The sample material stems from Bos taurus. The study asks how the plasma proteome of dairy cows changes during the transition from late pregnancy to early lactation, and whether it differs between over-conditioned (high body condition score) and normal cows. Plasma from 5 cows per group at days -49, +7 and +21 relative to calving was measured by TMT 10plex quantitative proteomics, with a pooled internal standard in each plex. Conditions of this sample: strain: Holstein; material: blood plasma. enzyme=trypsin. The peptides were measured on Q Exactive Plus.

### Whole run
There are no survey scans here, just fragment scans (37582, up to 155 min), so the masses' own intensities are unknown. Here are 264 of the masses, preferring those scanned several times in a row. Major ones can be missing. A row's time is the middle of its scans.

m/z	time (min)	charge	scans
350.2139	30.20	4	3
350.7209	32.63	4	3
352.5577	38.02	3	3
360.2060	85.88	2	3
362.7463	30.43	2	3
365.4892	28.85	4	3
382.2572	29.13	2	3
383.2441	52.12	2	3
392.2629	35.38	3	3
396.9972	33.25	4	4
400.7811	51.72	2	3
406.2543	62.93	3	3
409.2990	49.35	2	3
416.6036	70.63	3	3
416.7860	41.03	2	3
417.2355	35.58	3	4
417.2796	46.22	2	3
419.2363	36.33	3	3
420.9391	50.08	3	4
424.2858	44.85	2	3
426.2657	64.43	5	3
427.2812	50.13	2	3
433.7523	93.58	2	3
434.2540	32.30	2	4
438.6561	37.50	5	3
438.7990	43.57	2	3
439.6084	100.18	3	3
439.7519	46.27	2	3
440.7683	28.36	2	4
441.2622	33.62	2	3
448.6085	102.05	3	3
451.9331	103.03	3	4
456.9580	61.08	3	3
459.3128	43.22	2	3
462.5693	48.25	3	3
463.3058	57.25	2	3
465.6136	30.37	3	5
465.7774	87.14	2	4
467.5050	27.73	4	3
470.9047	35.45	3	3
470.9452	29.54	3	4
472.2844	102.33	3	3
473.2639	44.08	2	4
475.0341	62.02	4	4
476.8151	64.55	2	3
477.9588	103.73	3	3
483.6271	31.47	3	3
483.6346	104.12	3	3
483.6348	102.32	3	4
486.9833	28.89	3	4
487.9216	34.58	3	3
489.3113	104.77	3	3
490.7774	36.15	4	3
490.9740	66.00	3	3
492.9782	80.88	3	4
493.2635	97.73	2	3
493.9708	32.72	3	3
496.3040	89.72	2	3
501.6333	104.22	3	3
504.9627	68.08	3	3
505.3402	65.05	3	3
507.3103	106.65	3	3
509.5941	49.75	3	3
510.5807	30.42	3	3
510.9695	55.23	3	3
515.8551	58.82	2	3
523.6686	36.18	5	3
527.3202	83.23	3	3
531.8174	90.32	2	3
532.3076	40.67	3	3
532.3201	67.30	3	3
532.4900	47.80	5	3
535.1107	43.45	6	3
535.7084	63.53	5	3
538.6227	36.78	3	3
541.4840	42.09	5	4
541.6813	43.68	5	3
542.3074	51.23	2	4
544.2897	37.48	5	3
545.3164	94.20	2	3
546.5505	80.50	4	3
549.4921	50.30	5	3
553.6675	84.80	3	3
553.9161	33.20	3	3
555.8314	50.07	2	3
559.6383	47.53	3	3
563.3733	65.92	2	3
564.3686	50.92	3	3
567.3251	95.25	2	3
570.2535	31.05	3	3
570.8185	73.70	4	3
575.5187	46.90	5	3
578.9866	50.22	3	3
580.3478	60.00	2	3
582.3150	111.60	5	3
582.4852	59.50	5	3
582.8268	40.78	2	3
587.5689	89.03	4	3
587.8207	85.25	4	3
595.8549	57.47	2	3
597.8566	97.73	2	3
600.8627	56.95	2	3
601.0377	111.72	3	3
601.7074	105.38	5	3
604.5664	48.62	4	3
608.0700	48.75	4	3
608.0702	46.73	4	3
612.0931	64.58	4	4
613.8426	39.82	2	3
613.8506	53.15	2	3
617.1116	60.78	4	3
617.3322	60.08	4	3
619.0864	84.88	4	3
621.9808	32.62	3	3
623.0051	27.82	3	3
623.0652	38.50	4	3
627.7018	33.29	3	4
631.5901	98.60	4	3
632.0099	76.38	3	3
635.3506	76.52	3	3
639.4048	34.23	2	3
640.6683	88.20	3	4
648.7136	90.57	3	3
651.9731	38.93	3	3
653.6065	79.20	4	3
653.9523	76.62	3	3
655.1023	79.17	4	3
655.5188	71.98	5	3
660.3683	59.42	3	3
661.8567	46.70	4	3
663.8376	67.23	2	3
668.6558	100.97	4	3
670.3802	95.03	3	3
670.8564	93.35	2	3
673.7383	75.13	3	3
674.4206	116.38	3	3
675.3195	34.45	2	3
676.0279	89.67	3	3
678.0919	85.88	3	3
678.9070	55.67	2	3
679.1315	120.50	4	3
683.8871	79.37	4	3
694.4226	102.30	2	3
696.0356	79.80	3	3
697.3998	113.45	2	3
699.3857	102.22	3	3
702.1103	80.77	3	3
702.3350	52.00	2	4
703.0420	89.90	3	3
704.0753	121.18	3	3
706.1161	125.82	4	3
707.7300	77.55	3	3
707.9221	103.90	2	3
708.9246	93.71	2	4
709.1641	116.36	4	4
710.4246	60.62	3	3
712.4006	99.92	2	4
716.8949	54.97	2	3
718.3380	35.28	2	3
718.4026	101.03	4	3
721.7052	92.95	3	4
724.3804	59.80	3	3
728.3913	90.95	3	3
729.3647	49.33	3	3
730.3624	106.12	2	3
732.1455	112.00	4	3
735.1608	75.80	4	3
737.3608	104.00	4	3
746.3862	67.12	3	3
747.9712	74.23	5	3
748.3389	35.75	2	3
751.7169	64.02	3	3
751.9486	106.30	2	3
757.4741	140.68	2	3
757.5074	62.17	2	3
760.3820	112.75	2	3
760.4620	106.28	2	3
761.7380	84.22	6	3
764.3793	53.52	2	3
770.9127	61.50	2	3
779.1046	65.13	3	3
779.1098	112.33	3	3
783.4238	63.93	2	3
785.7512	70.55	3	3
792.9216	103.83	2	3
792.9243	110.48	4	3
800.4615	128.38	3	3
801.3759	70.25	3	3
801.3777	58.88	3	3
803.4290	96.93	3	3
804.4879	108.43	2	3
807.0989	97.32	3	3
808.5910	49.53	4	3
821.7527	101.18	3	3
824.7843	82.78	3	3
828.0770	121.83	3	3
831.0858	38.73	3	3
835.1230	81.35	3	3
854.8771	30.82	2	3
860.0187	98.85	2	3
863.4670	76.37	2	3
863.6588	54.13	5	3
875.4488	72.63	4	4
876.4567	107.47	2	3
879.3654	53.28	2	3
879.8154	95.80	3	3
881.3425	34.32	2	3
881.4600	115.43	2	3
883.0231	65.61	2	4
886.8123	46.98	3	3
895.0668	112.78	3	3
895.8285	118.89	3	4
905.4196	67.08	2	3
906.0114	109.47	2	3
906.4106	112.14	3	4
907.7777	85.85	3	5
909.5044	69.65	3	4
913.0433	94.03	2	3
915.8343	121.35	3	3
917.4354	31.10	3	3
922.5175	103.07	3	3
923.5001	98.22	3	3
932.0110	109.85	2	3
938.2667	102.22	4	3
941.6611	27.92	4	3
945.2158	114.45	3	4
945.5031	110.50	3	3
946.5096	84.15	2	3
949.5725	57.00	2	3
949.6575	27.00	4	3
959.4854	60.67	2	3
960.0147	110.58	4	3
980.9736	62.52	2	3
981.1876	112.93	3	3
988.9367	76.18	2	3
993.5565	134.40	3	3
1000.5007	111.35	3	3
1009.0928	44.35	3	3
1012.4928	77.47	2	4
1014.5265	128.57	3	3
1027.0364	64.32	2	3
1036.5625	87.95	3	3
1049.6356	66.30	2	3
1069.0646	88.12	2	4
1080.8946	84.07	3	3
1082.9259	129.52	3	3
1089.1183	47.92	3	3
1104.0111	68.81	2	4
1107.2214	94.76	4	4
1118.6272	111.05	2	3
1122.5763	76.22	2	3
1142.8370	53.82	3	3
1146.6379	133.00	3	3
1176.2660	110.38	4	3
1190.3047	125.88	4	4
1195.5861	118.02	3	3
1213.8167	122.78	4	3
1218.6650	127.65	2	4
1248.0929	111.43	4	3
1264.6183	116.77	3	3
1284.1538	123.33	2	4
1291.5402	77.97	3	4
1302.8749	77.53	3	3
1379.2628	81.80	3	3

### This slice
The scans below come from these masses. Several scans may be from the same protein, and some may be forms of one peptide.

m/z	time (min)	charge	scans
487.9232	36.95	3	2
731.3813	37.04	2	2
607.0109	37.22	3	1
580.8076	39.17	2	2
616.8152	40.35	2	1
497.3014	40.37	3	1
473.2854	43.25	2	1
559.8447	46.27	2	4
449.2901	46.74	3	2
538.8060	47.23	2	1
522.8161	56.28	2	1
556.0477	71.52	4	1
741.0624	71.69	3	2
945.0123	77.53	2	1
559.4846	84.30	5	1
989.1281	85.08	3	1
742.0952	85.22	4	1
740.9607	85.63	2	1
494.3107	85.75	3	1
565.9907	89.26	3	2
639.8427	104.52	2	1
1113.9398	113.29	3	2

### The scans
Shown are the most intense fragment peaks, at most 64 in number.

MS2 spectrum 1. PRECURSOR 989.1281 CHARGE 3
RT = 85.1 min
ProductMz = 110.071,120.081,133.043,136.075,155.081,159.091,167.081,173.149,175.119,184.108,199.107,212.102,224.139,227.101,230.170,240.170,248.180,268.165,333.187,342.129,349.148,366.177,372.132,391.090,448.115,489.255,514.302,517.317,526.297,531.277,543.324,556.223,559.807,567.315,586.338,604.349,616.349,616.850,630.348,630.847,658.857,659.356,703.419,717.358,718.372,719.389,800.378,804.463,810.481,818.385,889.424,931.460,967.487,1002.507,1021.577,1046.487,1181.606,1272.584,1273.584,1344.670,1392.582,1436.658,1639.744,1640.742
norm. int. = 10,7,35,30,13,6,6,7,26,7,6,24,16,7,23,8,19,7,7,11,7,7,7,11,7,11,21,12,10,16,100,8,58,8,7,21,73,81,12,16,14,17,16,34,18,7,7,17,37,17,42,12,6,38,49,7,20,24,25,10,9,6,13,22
Hits:
1. [TMT6plex]-WDGETAIC[Carbamidomethyl]DDGATYC[Carbamidomethyl]PNPGIPLGTR | 0.99
Matched peaks: 133.043 -> Imm-C(cam), 136.075 -> Imm-Y, 159.091 -> Imm-W, 175.119 -> y1+, 230.170 -> tag ion, 268.165 -> internal PGI, 333.187 -> y3+, 366.177 -> internal PNPG, 372.132 -> internal C[Carbamidomethyl]PN, 391.090 -> internal C[Carbamidomethyl]DD, 448.115 -> internal C[Carbamidomethyl]DDG, 526.297 -> y5-NH3+, 531.277 -> b2+, 543.324 -> y5+, 800.378 -> b5-H2O+, 810.481 -> y8+, 818.385 -> b5+, 889.424 -> b6+, 1002.507 -> b7+, 1021.577 -> y10+, 1181.606 -> y11+, 1344.670 -> y12+, 1392.582 -> b10+

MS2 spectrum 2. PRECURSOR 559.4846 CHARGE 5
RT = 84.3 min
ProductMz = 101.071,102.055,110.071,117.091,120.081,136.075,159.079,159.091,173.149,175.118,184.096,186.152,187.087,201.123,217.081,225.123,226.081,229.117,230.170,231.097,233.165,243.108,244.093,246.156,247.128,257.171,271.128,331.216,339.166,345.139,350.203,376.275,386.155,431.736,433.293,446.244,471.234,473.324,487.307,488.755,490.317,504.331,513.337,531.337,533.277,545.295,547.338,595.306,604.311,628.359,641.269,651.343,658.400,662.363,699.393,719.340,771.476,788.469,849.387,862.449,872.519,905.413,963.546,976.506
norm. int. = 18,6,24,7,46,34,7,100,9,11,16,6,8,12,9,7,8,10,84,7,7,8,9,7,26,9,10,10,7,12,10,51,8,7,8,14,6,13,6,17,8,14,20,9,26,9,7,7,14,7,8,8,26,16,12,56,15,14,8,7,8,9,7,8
Hits:
1. [TMT6plex]-SSEADWVTDQLNQINYADHK[TMT6plex] picked at isotope +1 | 0.95
Matched peaks: 101.071 -> Imm-Q, 102.055 -> Imm-E, 110.071 -> Imm-H, 136.075 -> Imm-Y, 159.091 -> Imm-W, 201.123 -> internal VT, 217.081 -> internal SE, 230.170 -> tag ion, 243.108 -> internal NQ, 244.093 -> internal DQ, 257.171 -> y2++, 345.139 -> internal TDQ, 350.203 -> y4++, 376.275 -> y1+, 431.736 -> y5++, 488.755 -> y6++, 513.337 -> y2+, 533.277 -> b3+, 545.295 -> y7++, 604.311 -> b4+, 628.359 -> y3+, 699.393 -> y4+, 719.340 -> b5+, 862.449 -> y5+, 905.413 -> b6+, 976.506 -> y6+

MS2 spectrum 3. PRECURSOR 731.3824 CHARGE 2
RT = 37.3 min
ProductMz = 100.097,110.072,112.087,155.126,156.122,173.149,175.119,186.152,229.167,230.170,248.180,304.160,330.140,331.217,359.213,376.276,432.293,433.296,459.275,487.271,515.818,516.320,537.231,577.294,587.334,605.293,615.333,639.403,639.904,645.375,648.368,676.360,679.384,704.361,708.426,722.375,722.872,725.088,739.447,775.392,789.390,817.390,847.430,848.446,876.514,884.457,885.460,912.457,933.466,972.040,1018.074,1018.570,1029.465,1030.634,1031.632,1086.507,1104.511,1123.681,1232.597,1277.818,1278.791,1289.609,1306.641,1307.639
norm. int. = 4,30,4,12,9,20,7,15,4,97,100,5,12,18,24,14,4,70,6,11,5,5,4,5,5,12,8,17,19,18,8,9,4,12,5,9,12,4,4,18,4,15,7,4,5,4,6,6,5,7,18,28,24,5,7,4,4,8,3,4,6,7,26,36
Hits:
1. [TMT6plex]-EQQDSPDGK[TMT6plex] | 0.99
Matched peaks: 230.170 -> tag ion, 331.217 -> a1+, 359.213 -> b1+, 376.276 -> y1+, 433.296 -> y2+, 459.275 -> a2+, 487.271 -> b2+, 587.334 -> a3+, 615.333 -> b3+, 645.375 -> y4+, 722.375 -> p-H2O++, 722.872 -> p-NH3++, 789.390 -> a5+, 817.390 -> b5+, 847.430 -> y6+, 1029.465 -> b7+

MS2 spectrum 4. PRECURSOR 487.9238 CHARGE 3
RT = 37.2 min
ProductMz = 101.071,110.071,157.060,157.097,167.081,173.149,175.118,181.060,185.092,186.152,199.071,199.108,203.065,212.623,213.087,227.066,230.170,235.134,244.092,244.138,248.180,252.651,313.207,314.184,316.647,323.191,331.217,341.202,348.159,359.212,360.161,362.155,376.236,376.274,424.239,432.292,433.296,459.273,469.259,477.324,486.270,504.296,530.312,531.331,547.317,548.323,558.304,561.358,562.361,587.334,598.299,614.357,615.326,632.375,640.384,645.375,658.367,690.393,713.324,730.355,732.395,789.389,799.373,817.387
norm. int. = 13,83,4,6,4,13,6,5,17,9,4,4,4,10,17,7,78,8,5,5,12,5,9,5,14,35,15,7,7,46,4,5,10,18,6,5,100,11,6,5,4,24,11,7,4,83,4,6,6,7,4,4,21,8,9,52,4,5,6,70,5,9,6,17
Same neutral mass as scan 3, in a different charge state and at about the same time. Recurring here: scan 3's b1+, b3+, b5+, y1+, y2+ and y4+.
Hits:
1. [TMT6plex]-EQQDSPDGK[TMT6plex] | 0.99
Matched peaks: 101.071 -> Imm-Q, 157.097 -> internal SP-CO, 167.081 -> internal SP-H2O, 185.092 -> internal SP, 203.065 -> internal DS, 213.087 -> internal PD, 230.170 -> tag ion, 244.092 -> internal QD, 314.184 -> y4-H2O++, 323.191 -> y4++, 331.217 -> a1+, 359.212 -> b1+, 376.274 -> y1+, 433.296 -> y2+, 459.273 -> a2+, 469.259 -> b2-H2O+, 530.312 -> y3-H2O+, 548.323 -> y3+, 587.334 -> a3+, 598.299 -> b3-NH3+, 615.326 -> b3+, 645.375 -> y4+, 713.324 -> b4-NH3+, 730.355 -> b4+, 789.389 -> a5+, 799.373 -> b5-H2O+, 817.387 -> b5+

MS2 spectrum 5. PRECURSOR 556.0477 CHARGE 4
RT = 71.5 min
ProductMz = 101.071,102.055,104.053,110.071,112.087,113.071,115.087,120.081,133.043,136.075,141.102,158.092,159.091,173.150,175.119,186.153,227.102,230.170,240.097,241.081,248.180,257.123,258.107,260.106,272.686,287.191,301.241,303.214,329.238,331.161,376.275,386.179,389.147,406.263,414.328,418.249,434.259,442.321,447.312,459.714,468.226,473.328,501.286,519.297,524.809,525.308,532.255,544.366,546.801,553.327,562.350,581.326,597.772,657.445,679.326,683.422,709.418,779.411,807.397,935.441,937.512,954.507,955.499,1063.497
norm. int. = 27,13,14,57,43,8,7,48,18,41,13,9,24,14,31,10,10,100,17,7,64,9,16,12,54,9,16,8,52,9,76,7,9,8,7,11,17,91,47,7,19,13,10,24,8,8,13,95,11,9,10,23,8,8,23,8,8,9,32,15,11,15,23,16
Hits:
1. [TMT6plex]-STTC[Carbamidomethyl]QQQMQELLPAK[TMT6plex] | 0.99
Matched peaks: 101.071 -> Imm-Q, 102.055 -> Imm-E, 104.053 -> Imm-M, 133.043 -> Imm-C(cam), 230.170 -> tag ion, 272.686 -> y3++, 376.275 -> y1+, 389.147 -> internal MQE, 418.249 -> b2+, 447.312 -> y2+, 501.286 -> b3-H2O+, 519.297 -> b3+, 544.366 -> y3+, 657.445 -> y4+, 679.326 -> b4+, 935.441 -> b6+, 1063.497 -> b7+

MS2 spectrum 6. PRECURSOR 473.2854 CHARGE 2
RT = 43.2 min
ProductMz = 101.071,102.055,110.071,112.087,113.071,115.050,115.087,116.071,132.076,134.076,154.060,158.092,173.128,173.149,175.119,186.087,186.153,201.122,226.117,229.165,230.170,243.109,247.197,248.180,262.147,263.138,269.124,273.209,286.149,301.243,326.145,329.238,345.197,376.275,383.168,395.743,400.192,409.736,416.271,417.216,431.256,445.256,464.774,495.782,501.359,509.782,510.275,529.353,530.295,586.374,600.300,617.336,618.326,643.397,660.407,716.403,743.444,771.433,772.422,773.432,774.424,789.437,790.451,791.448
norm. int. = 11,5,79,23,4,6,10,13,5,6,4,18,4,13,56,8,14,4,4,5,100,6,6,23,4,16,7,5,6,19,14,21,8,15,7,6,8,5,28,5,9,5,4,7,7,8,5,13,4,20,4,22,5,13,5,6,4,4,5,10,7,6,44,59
Hits:
1. [TMT6plex]-VSLGGQR | 0.99
Matched peaks: 101.071 -> Imm-Q, 112.087 -> Imm-R-NH3, 158.092 -> y1-NH3+, 175.119 -> y1+, 230.170 -> tag ion, 243.109 -> internal GGQ, 286.149 -> y2-NH3+, 301.243 -> a1+, 329.238 -> b1+, 400.192 -> y4-NH3+, 416.271 -> b2+, 417.216 -> y4+, 464.774 -> p-NH3++, 501.359 -> a3+, 529.353 -> b3+, 586.374 -> b4+, 617.336 -> y6+, 643.397 -> b5+

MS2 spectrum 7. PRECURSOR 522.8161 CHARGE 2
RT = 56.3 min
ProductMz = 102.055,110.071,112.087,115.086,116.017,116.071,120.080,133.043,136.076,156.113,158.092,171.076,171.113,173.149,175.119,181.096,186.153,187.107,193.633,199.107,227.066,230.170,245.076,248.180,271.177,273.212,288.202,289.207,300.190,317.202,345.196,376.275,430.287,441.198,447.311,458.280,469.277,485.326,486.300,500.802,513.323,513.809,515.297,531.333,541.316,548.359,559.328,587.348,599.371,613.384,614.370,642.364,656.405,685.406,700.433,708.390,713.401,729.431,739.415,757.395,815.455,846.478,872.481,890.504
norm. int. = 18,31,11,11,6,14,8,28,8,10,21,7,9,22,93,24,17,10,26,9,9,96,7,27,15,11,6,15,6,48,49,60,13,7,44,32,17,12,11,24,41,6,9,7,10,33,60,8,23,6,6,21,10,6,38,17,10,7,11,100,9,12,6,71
Hits:
1. [TMT6plex]-DITPTLR | 0.60
2. other | 0.40
Matched peaks: 112.087 -> Imm-R-NH3, 158.092 -> y1-NH3+, 175.119 -> y1+, 230.170 -> tag ion, 271.177 -> y2-NH3+, 288.202 -> y2+, 317.202 -> a1+, 345.196 -> b1+, 430.287 -> a2+, 458.280 -> b2+, 469.277 -> y4-NH3+, 486.300 -> y4+, 513.809 -> p-H2O++, 531.333 -> a3+, 541.316 -> b3-H2O+, 559.328 -> b3+, 587.348 -> y5+, 700.433 -> y6+, 739.415 -> b5-H2O+

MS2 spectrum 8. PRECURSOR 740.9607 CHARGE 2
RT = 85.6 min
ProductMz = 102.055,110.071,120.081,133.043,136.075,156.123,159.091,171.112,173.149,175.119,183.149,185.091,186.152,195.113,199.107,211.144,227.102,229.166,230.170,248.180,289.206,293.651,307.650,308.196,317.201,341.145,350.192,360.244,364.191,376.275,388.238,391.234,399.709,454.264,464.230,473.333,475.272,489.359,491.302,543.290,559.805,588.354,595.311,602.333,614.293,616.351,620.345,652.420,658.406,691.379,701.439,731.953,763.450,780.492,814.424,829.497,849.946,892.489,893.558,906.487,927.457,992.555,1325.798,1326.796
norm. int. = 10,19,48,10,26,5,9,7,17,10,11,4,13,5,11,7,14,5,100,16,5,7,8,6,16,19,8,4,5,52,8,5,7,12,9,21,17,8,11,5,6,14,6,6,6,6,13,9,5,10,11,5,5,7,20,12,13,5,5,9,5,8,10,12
Hits:
1. [TMT6plex]-SASILQYLK[TMT6plex] | 0.99
Matched peaks: 136.075 -> Imm-Y, 230.170 -> tag ion, 289.206 -> a1+, 317.201 -> b1+, 360.244 -> a2+, 376.275 -> y1+, 388.238 -> b2+, 475.272 -> b3+, 489.359 -> y2+, 588.354 -> b4+, 652.420 -> y3+, 701.439 -> b5+, 731.953 -> p-H2O++, 763.450 -> y4-NH3+, 829.497 -> b6+, 893.558 -> y5+, 992.555 -> b7+

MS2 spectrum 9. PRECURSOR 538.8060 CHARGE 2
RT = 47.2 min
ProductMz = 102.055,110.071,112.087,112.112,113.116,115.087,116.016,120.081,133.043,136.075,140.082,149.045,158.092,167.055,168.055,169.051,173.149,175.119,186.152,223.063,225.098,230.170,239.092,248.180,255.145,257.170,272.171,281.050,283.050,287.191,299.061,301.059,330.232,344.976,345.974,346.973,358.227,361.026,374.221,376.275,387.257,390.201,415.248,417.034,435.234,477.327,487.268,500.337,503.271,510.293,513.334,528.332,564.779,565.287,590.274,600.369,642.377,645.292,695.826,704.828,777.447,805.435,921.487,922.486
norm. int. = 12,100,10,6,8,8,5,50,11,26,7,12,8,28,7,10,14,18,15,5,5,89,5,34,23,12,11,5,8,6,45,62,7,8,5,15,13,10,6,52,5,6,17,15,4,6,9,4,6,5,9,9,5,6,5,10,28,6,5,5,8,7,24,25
Hits:
1. [TMT6plex]-GQLNYPR | 0.98
Matched peaks: 112.087 -> Imm-R-NH3, 136.075 -> Imm-Y, 158.092 -> y1-NH3+, 175.119 -> y1+, 230.170 -> tag ion, 255.145 -> y2-NH3+, 272.171 -> y2+, 287.191 -> b1+, 387.257 -> a2+, 415.248 -> b2+, 435.234 -> y3+, 500.337 -> a3+, 528.332 -> b3+, 642.377 -> b4+, 777.447 -> a5+, 805.435 -> b5+

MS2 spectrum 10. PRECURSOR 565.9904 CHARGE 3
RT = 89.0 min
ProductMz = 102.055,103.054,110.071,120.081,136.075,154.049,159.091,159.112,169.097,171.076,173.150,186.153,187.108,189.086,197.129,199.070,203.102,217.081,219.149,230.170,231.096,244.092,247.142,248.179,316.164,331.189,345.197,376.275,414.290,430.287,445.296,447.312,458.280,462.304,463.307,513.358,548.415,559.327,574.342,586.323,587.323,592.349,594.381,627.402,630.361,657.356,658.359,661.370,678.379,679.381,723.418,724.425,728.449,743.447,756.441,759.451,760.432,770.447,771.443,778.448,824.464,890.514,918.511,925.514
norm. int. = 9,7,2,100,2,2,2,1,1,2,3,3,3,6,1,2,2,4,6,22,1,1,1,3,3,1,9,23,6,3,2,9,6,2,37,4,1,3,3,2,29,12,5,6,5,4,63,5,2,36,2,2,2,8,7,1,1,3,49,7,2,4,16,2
Hits:
1. [TMT6plex]-DIEALFVSESK[TMT6plex] | 0.99
Matched peaks: 102.055 -> Imm-E, 120.081 -> Imm-F, 159.112 -> internal VS-CO, 169.097 -> internal VS-H2O, 187.108 -> internal VS, 189.086 -> internal SE-CO, 199.070 -> internal SE-H2O, 217.081 -> internal SE, 219.149 -> internal FV-CO, 230.170 -> tag ion, 247.142 -> internal FV, 331.189 -> y4-H2O++, 345.197 -> b1+, 376.275 -> y1+, 430.287 -> a2+, 445.296 -> y2-H2O+, 458.280 -> b2+, 463.307 -> y2+, 559.327 -> a3+, 574.342 -> y3-H2O+, 587.323 -> b3+, 592.349 -> y3+, 630.361 -> a4+, 658.359 -> b4+, 661.370 -> y4-H2O+, 679.381 -> y4+, 743.447 -> a5+, 760.432 -> y5-H2O+, 771.443 -> b5+, 778.448 -> y5+, 890.514 -> a6+, 918.511 -> b6+, 925.514 -> y6+

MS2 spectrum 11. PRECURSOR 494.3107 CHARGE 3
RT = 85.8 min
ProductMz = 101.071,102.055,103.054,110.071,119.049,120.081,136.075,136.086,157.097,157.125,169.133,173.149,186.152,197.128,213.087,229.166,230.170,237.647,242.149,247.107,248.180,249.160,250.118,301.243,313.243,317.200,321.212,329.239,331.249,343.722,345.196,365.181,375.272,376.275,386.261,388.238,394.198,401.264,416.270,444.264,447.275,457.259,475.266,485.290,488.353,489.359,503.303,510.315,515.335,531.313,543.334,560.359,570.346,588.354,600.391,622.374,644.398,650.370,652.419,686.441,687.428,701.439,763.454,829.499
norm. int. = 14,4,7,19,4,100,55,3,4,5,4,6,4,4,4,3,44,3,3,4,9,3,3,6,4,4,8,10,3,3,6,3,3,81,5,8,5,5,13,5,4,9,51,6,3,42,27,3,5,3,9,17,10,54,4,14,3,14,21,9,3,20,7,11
The same neutral mass as scan 8, in a different charge state and at about the same time. Recurring here: that scan's b2+, b3+, b4+, b5+, b6+, y1+, y2+ and y3+.
Hits:
1. [TMT6plex]-SASILQYLK[TMT6plex] | 0.99
Matched peaks: 101.071 -> Imm-Q, 136.075 -> Imm-Y, 230.170 -> tag ion, 242.149 -> internal LQ, 317.200 -> b1+, 376.275 -> y1+, 388.238 -> b2+, 447.275 -> a3+, 457.259 -> b3-H2O+, 475.266 -> b3+, 489.359 -> y2+, 560.359 -> a4+, 570.346 -> b4-H2O+, 588.354 -> b4+, 652.419 -> y3+, 701.439 -> b5+, 763.454 -> y4-NH3+, 829.499 -> b6+

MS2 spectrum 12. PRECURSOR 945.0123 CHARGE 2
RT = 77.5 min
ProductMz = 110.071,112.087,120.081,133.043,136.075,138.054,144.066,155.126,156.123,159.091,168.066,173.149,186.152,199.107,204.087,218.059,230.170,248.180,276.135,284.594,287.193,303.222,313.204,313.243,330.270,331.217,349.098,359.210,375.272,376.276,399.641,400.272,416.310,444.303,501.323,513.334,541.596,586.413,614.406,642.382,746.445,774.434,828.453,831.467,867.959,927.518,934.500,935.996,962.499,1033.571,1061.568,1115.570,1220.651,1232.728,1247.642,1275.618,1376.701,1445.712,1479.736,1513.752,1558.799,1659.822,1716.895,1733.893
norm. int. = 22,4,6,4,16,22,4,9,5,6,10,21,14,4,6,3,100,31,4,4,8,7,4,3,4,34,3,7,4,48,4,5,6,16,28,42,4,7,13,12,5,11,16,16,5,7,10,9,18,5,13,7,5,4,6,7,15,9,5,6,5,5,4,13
Hits:
1. [TMT6plex]-TLGLC[Carbamidomethyl]GMVWEHK[TMT6plex] | 0.99
Matched peaks: 110.071 -> Imm-H, 133.043 -> Imm-C(cam), 159.091 -> Imm-W, 218.059 -> internal C[Carbamidomethyl]G, 230.170 -> tag ion, 303.222 -> a1+, 331.217 -> b1+, 349.098 -> internal C[Carbamidomethyl]GM, 376.276 -> y1+, 416.310 -> a2+, 444.303 -> b2+, 501.323 -> b3+, 513.334 -> y2+, 586.413 -> a4+, 614.406 -> b4+, 642.382 -> y3+, 746.445 -> a5+, 774.434 -> b5+, 828.453 -> y4+, 831.467 -> b6+, 927.518 -> y5+, 934.500 -> a7+, 935.996 -> p-H2O++, 962.499 -> b7+, 1033.571 -> a8+, 1061.568 -> b8+, 1115.570 -> y7+, 1247.642 -> b9+, 1275.618 -> y8+, 1376.701 -> b10+, 1445.712 -> y10+, 1513.752 -> b11+, 1558.799 -> y11+

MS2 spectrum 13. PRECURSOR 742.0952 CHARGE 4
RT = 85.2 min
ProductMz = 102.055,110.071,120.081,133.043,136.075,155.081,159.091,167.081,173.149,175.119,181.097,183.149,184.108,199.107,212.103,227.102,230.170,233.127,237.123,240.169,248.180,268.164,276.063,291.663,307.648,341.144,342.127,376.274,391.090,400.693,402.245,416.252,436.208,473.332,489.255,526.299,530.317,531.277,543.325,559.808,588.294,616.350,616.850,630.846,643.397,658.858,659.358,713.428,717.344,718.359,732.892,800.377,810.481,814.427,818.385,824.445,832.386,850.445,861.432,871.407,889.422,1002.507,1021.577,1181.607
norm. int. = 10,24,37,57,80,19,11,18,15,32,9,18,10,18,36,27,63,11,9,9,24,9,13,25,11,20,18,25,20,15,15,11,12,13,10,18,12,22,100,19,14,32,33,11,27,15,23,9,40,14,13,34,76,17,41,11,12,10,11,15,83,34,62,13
The same neutral mass as scan 1, in a different charge state and at about the same time. Shared peaks include that scan's b5+, b6+, b7+, y1+, y5+, y8+, y10+ and y11+.
Hits:
1. [TMT6plex]-WDGETAIC[Carbamidomethyl]DDGATYC[Carbamidomethyl]PNPGIPLGTR | 0.99
Matched peaks: 102.055 -> Imm-E, 133.043 -> Imm-C(cam), 136.075 -> Imm-Y, 155.081 -> internal PG, 159.091 -> Imm-W, 175.119 -> y1+, 184.108 -> internal PN-CO, 212.103 -> internal PN, 230.170 -> tag ion, 268.164 -> internal PGI, 276.063 -> internal C[Carbamidomethyl]D, 391.090 -> internal C[Carbamidomethyl]DD, 416.252 -> b1+, 526.299 -> y5-NH3+, 531.277 -> b2+, 543.325 -> y5+, 588.294 -> b3+, 713.428 -> y7+, 717.344 -> b4+, 800.377 -> b5-H2O+, 810.481 -> y8+, 818.385 -> b5+, 861.432 -> a6+, 871.407 -> b6-H2O+, 889.422 -> b6+, 1002.507 -> b7+, 1021.577 -> y10+, 1181.607 -> y11+

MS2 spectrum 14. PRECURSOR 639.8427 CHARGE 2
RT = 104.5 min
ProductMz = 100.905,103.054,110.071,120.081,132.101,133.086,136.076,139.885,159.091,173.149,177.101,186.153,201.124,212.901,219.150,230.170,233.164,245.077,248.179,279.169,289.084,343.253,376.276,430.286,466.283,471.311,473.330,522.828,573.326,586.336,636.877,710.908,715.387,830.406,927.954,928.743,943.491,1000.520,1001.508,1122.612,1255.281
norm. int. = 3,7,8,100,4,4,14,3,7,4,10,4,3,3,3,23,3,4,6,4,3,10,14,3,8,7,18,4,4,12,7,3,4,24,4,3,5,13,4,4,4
Hits:
1. [TMT6plex]-LQN[Deamidated]EDLGFL | 0.99
Matched peaks: 120.081 -> Imm-F, 132.101 -> y1+, 230.170 -> tag ion, 245.077 -> internal N[Deamidated]E, 279.169 -> y2+, 343.253 -> b1+, 471.311 -> b2+, 586.336 -> b3+, 715.387 -> b4+, 830.406 -> b5+, 943.491 -> b6+, 1000.520 -> b7+

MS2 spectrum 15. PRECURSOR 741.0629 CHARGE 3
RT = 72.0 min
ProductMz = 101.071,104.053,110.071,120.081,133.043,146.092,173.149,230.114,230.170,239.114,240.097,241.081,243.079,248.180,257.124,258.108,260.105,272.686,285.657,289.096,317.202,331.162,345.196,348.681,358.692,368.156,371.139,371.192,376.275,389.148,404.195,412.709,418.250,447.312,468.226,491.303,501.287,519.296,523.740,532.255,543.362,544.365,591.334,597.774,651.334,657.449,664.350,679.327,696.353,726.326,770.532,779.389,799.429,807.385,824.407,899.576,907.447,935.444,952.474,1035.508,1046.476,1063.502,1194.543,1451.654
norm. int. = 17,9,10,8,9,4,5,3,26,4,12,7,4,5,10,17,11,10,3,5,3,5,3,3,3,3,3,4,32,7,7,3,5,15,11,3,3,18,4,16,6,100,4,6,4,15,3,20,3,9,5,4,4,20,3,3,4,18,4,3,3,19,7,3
Same neutral mass as scan 5, in a different charge state and at about the same time. Shared peaks include scan 5's b4+, b6+, b7+, y1+, y2+, y3+, y3++ and y4+.
Hits:
1. [TMT6plex]-STTC[Carbamidomethyl]QQQMQELLPAK[TMT6plex] | 0.99
Matched peaks: 101.071 -> Imm-Q, 104.053 -> Imm-M, 133.043 -> Imm-C(cam), 230.114 -> internal QE-CO, 230.170 -> tag ion, 240.097 -> internal QE-H2O, 257.124 -> internal QQ, 258.108 -> internal QE, 260.105 -> internal QM, 272.686 -> y3++, 289.096 -> internal C[Carbamidomethyl]Q, 317.202 -> b1+, 371.139 -> internal MQE-H2O, 371.192 -> internal QEL, 376.275 -> y1+, 389.148 -> internal MQE, 418.250 -> b2+, 447.312 -> y2+, 491.303 -> a3+, 501.287 -> b3-H2O+, 519.296 -> b3+, 544.365 -> y3+, 651.334 -> a4+, 657.449 -> y4+, 679.327 -> b4+, 770.532 -> y5+, 779.389 -> a5+, 807.385 -> b5+, 899.576 -> y6+, 907.447 -> a6+, 935.444 -> b6+, 1035.508 -> a7+, 1046.476 -> b7-NH3+, 1063.502 -> b7+, 1194.543 -> b8+, 1451.654 -> b10+

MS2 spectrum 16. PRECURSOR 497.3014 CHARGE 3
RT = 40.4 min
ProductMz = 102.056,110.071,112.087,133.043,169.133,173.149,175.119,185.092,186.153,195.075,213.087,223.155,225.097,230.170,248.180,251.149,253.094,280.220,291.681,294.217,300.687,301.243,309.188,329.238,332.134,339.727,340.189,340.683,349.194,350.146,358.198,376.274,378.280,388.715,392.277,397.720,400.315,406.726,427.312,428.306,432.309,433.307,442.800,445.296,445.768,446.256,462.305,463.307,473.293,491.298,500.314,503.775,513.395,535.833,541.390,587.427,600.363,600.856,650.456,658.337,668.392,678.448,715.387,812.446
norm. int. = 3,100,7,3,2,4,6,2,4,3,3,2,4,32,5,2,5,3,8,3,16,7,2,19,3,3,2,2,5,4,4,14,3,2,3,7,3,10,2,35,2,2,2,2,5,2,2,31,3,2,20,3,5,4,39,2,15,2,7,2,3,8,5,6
Hits:
1. [TMT6plex]-VVLHPDHSK[TMT6plex] | 0.99
Matched peaks: 110.071 -> Imm-H, 185.092 -> internal PD-CO, 213.087 -> internal PD, 223.155 -> internal LH-CO, 225.097 -> internal HS, 230.170 -> tag ion, 251.149 -> internal LH, 253.094 -> internal DH, 291.681 -> y3-H2O++, 300.687 -> y3++, 301.243 -> a1+, 329.238 -> b1+, 339.727 -> b4++, 349.194 -> y4-H2O++, 350.146 -> internal HPD, 358.198 -> y4++, 376.274 -> y1+, 397.720 -> y5-H2O++, 400.315 -> a2+, 406.726 -> y5++, 428.306 -> b2+, 445.296 -> y2-H2O+, 445.768 -> b6++, 463.307 -> y2+, 491.298 -> p-H2O+++, 513.395 -> a3+, 541.390 -> b3+, 600.363 -> y3+, 650.456 -> a4+, 678.448 -> b4+, 715.387 -> y4+, 812.446 -> y5+

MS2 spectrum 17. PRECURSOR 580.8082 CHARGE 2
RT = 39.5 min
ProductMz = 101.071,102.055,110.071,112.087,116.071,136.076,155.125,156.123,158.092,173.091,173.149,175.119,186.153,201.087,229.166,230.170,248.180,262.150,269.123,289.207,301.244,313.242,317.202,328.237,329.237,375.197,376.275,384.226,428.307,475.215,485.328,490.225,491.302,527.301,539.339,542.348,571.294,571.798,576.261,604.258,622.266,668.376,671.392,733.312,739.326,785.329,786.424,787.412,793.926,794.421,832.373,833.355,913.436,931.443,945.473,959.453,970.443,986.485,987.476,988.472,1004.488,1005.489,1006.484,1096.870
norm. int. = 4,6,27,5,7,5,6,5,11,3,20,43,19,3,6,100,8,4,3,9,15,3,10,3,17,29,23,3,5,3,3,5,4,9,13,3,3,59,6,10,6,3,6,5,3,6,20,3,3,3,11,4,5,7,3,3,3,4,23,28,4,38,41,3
Hits:
1. [TMT6plex]-VVGGEDAER | 0.99
Matched peaks: 102.055 -> Imm-E, 112.087 -> Imm-R-NH3, 158.092 -> y1-NH3+, 175.119 -> y1+, 230.170 -> tag ion, 301.244 -> a1+, 329.237 -> b1+, 375.197 -> y3+, 428.307 -> b2+, 485.328 -> b3+, 490.225 -> y4+, 542.348 -> b4+, 571.798 -> p-H2O++, 671.392 -> b5+, 733.312 -> y7+, 786.424 -> b6+, 832.373 -> y8+, 986.485 -> b8+

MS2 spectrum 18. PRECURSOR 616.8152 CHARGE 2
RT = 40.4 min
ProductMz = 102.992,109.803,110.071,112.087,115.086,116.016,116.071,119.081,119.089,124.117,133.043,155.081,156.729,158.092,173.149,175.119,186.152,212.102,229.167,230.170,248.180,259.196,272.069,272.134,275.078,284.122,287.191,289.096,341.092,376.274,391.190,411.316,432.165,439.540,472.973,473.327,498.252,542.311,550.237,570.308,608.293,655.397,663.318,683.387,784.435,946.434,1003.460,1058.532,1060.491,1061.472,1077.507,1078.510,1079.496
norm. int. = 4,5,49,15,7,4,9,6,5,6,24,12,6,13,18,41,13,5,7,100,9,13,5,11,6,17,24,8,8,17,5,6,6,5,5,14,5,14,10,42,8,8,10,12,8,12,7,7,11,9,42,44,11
Hits:
1. [TMT6plex]-GPGEITC[Carbamidomethyl]NR | 0.99
Matched peaks: 112.087 -> Imm-R-NH3, 133.043 -> Imm-C(cam), 158.092 -> y1-NH3+, 175.119 -> y1+, 230.170 -> tag ion, 259.196 -> a1+, 272.134 -> y2-NH3+, 284.122 -> internal PGE, 287.191 -> b1+, 432.165 -> y3-NH3+, 498.252 -> internal PGEIT, 542.311 -> a4+, 550.237 -> y4+, 570.308 -> b4+, 608.293 -> p-NH3++, 655.397 -> a5+, 663.318 -> y5+, 683.387 -> b5+, 784.435 -> b6+, 946.434 -> y8+

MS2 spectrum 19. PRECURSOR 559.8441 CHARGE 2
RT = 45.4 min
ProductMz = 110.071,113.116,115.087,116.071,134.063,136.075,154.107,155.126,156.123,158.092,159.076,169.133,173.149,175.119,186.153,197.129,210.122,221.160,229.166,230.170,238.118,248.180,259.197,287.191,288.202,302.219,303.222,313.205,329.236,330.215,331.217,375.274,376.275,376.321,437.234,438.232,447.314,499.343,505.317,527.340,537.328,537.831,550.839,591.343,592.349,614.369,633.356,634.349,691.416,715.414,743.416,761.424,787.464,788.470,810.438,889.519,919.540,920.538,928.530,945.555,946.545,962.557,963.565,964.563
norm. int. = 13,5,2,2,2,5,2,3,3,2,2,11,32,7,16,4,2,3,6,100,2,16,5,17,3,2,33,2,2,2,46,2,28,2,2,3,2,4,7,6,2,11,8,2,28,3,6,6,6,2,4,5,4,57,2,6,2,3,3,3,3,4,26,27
Hits:
1. TISK[TMT6plex]ERR | 0.45
2. other | 0.55
Matched peaks: 158.092 -> y1-NH3+, 175.119 -> y1+, 197.129 -> b2-H2O+, 230.170 -> tag ion, 330.215 -> b4++, 331.217 -> y2+, 550.839 -> p-H2O++, 788.470 -> b5+

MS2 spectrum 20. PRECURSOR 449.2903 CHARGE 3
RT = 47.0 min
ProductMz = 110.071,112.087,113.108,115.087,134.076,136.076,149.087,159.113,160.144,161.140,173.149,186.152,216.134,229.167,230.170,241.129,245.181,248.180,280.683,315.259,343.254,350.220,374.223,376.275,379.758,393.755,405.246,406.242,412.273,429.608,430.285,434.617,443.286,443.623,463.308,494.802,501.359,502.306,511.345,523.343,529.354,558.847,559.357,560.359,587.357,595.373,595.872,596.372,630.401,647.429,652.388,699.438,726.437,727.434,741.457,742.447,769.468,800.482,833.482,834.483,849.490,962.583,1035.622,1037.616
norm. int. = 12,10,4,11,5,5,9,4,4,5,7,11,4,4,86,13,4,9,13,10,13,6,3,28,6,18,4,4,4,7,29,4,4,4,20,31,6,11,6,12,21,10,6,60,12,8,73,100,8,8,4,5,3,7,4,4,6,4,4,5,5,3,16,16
Hits:
1. [TMT6plex]-ISVTRPSK[TMT6plex] | 0.99
Matched peaks: 112.087 -> Imm-R-NH3, 230.170 -> tag ion, 280.683 -> y3++, 315.259 -> a1+, 343.254 -> b1+, 350.220 -> y4-NH3++, 376.275 -> y1+, 393.755 -> b5++, 412.273 -> b2-H2O+, 430.285 -> b2+, 443.286 -> p-H2O+++, 443.623 -> p-H2O+++ M+1, 463.308 -> y2+, 501.359 -> a3+, 502.306 -> y7++, 511.345 -> b3-H2O+, 529.354 -> b3+, 560.359 -> y3+, 630.401 -> b4+, 699.438 -> y4-NH3+, 800.482 -> y5-NH3+

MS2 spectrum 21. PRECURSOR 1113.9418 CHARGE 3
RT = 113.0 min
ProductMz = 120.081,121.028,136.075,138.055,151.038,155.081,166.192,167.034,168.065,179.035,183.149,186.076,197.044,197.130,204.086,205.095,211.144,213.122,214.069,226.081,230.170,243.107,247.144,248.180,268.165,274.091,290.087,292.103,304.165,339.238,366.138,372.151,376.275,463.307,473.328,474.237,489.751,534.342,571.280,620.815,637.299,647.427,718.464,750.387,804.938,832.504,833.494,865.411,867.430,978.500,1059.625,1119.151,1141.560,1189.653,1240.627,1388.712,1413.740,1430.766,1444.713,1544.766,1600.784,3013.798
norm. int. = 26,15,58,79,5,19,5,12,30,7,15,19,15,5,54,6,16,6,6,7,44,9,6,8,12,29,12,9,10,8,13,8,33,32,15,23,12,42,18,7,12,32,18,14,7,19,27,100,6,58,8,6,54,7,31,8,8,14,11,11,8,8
Hits:
1. [TMT6plex]-EDYLDIYVFGVGPLVNQENINALASK[TMT6plex] | 0.90
Matched peaks: 120.081 -> Imm-F, 136.075 -> Imm-Y, 155.081 -> internal GP, 183.149 -> internal PL-CO, 205.095 -> internal FG, 211.144 -> internal PL, 230.170 -> tag ion, 243.107 -> internal NQ, 247.144 -> internal VF, 268.165 -> internal GPL, 304.165 -> internal VFG, 372.151 -> internal NQE, 376.275 -> y1+, 463.307 -> y2+, 474.237 -> b2+, 534.342 -> y3+, 637.299 -> b3+, 647.427 -> y4+, 718.464 -> y5+, 750.387 -> b4+, 832.504 -> y6+, 865.411 -> b5+, 978.500 -> b6+, 1059.625 -> y8+, 1141.560 -> b7+, 1240.627 -> b8+, 1413.740 -> y11-NH3+, 1430.766 -> y11+, 1444.713 -> b10+, 1600.784 -> b12+

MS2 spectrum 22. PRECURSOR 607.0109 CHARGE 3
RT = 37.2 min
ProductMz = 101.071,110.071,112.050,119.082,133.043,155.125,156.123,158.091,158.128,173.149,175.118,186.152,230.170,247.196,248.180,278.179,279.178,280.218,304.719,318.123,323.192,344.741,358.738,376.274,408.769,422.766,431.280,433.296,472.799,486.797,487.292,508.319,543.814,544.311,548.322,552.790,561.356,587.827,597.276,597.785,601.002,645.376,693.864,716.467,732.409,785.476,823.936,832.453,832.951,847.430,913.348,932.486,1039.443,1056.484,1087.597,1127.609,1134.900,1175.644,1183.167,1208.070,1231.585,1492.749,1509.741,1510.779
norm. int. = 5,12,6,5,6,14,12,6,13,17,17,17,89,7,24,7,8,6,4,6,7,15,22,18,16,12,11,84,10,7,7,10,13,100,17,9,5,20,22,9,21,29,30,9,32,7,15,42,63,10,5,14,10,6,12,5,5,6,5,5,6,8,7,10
Compared with scan 3, the neutral mass is about 357.26 Da heavier. Recurring here: that scan's y1+, y2+, y4+ and y6+. Shifted by that mass: that scan's b1+ to 716.467 (b2+ here).
Hits:
1. [TMT6plex]-K[TMT6plex]EQQDSPDGK[TMT6plex] | 0.99
Matched peaks: 101.071 -> Imm-Q, 230.170 -> tag ion, 323.192 -> y4++, 358.738 -> b2++, 376.274 -> y1+, 422.766 -> b3++, 433.296 -> y2+, 486.797 -> b4++, 544.311 -> b5++, 548.322 -> y3+, 587.827 -> b6++, 601.002 -> p-H2O+++, 645.376 -> y4+, 693.864 -> b8++, 716.467 -> b2+, 732.409 -> y5+, 847.430 -> y6+

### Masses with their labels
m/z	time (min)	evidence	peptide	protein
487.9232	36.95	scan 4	[TMT6plex]-EQQDSPDGK[TMT6plex]	SERPINF2
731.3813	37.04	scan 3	[TMT6plex]-EQQDSPDGK[TMT6plex]	SERPINF2
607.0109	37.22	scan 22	[TMT6plex]-K[TMT6plex]EQQDSPDGK[TMT6plex]	SERPINF2
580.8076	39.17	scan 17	[TMT6plex]-VVGGEDAER	F9
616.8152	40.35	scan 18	[TMT6plex]-GPGEITC[Carbamidomethyl]NR	F13B
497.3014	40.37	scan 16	[TMT6plex]-VVLHPDHSK[TMT6plex]	HP
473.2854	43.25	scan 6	[TMT6plex]-VSLGGQR	CFB
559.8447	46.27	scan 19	TISK[TMT6plex]ERR (only a guess)	SH3GLB2, if the peptide is right
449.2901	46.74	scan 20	[TMT6plex]-ISVTRPSK[TMT6plex]	CFB
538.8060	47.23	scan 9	[TMT6plex]-GQLNYPR	F13B
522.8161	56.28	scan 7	[TMT6plex]-DITPTLR (uncertain)	HP, if the peptide is right
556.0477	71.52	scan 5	[TMT6plex]-STTC[Carbamidomethyl]QQQMQELLPAK[TMT6plex]	CFB
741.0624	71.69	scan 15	[TMT6plex]-STTC[Carbamidomethyl]QQQMQELLPAK[TMT6plex]	CFB
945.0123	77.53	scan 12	[TMT6plex]-TLGLC[Carbamidomethyl]GMVWEHK[TMT6plex]	CFB
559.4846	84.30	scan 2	[TMT6plex]-SSEADWVTDQLNQINYADHK[TMT6plex] picked at isotope +1	CFB
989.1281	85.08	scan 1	[TMT6plex]-WDGETAIC[Carbamidomethyl]DDGATYC[Carbamidomethyl]PNPGIPLGTR	CFB
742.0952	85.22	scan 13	[TMT6plex]-WDGETAIC[Carbamidomethyl]DDGATYC[Carbamidomethyl]PNPGIPLGTR	CFB
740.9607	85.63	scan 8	[TMT6plex]-SASILQYLK[TMT6plex]	F9
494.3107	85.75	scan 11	[TMT6plex]-SASILQYLK[TMT6plex]	F9
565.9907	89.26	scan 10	[TMT6plex]-DIEALFVSESK[TMT6plex]	CFB
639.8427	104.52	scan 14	[TMT6plex]-LQN[Deamidated]EDLGFL	CFB
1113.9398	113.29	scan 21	[TMT6plex]-EDYLDIYVFGVGPLVNQENINALASK[TMT6plex]	CFB

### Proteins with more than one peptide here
- Scans 1, 2, 5, 6, 10, 12, 13, 14, 15, 20 and 21: 9 peptides of Complement factor B (CFB, P81187). These scans cover residues 151-175, 329-348, 420-445, 474-485, 499-506, 539-545, 612-637 and 753-761 of its 761 residues.
- Scans 3, 4 and 22: 2 peptides of Alpha-2-antiplasmin (SERPINF2, P28800). These scans cover residues 446-455 of its 492 residues.
- Scans 8, 11 and 17: 2 peptides of Coagulation factor IX (F9, P00741). These scans cover residues 228-236 and 366-374 of its 462 residues.
- Scans 9 and 18: 2 peptides of Coagulation factor XIII B chain (F13B, Q2TBQ1). These scans cover residues 372-380 and 639-645 of its 661 residues.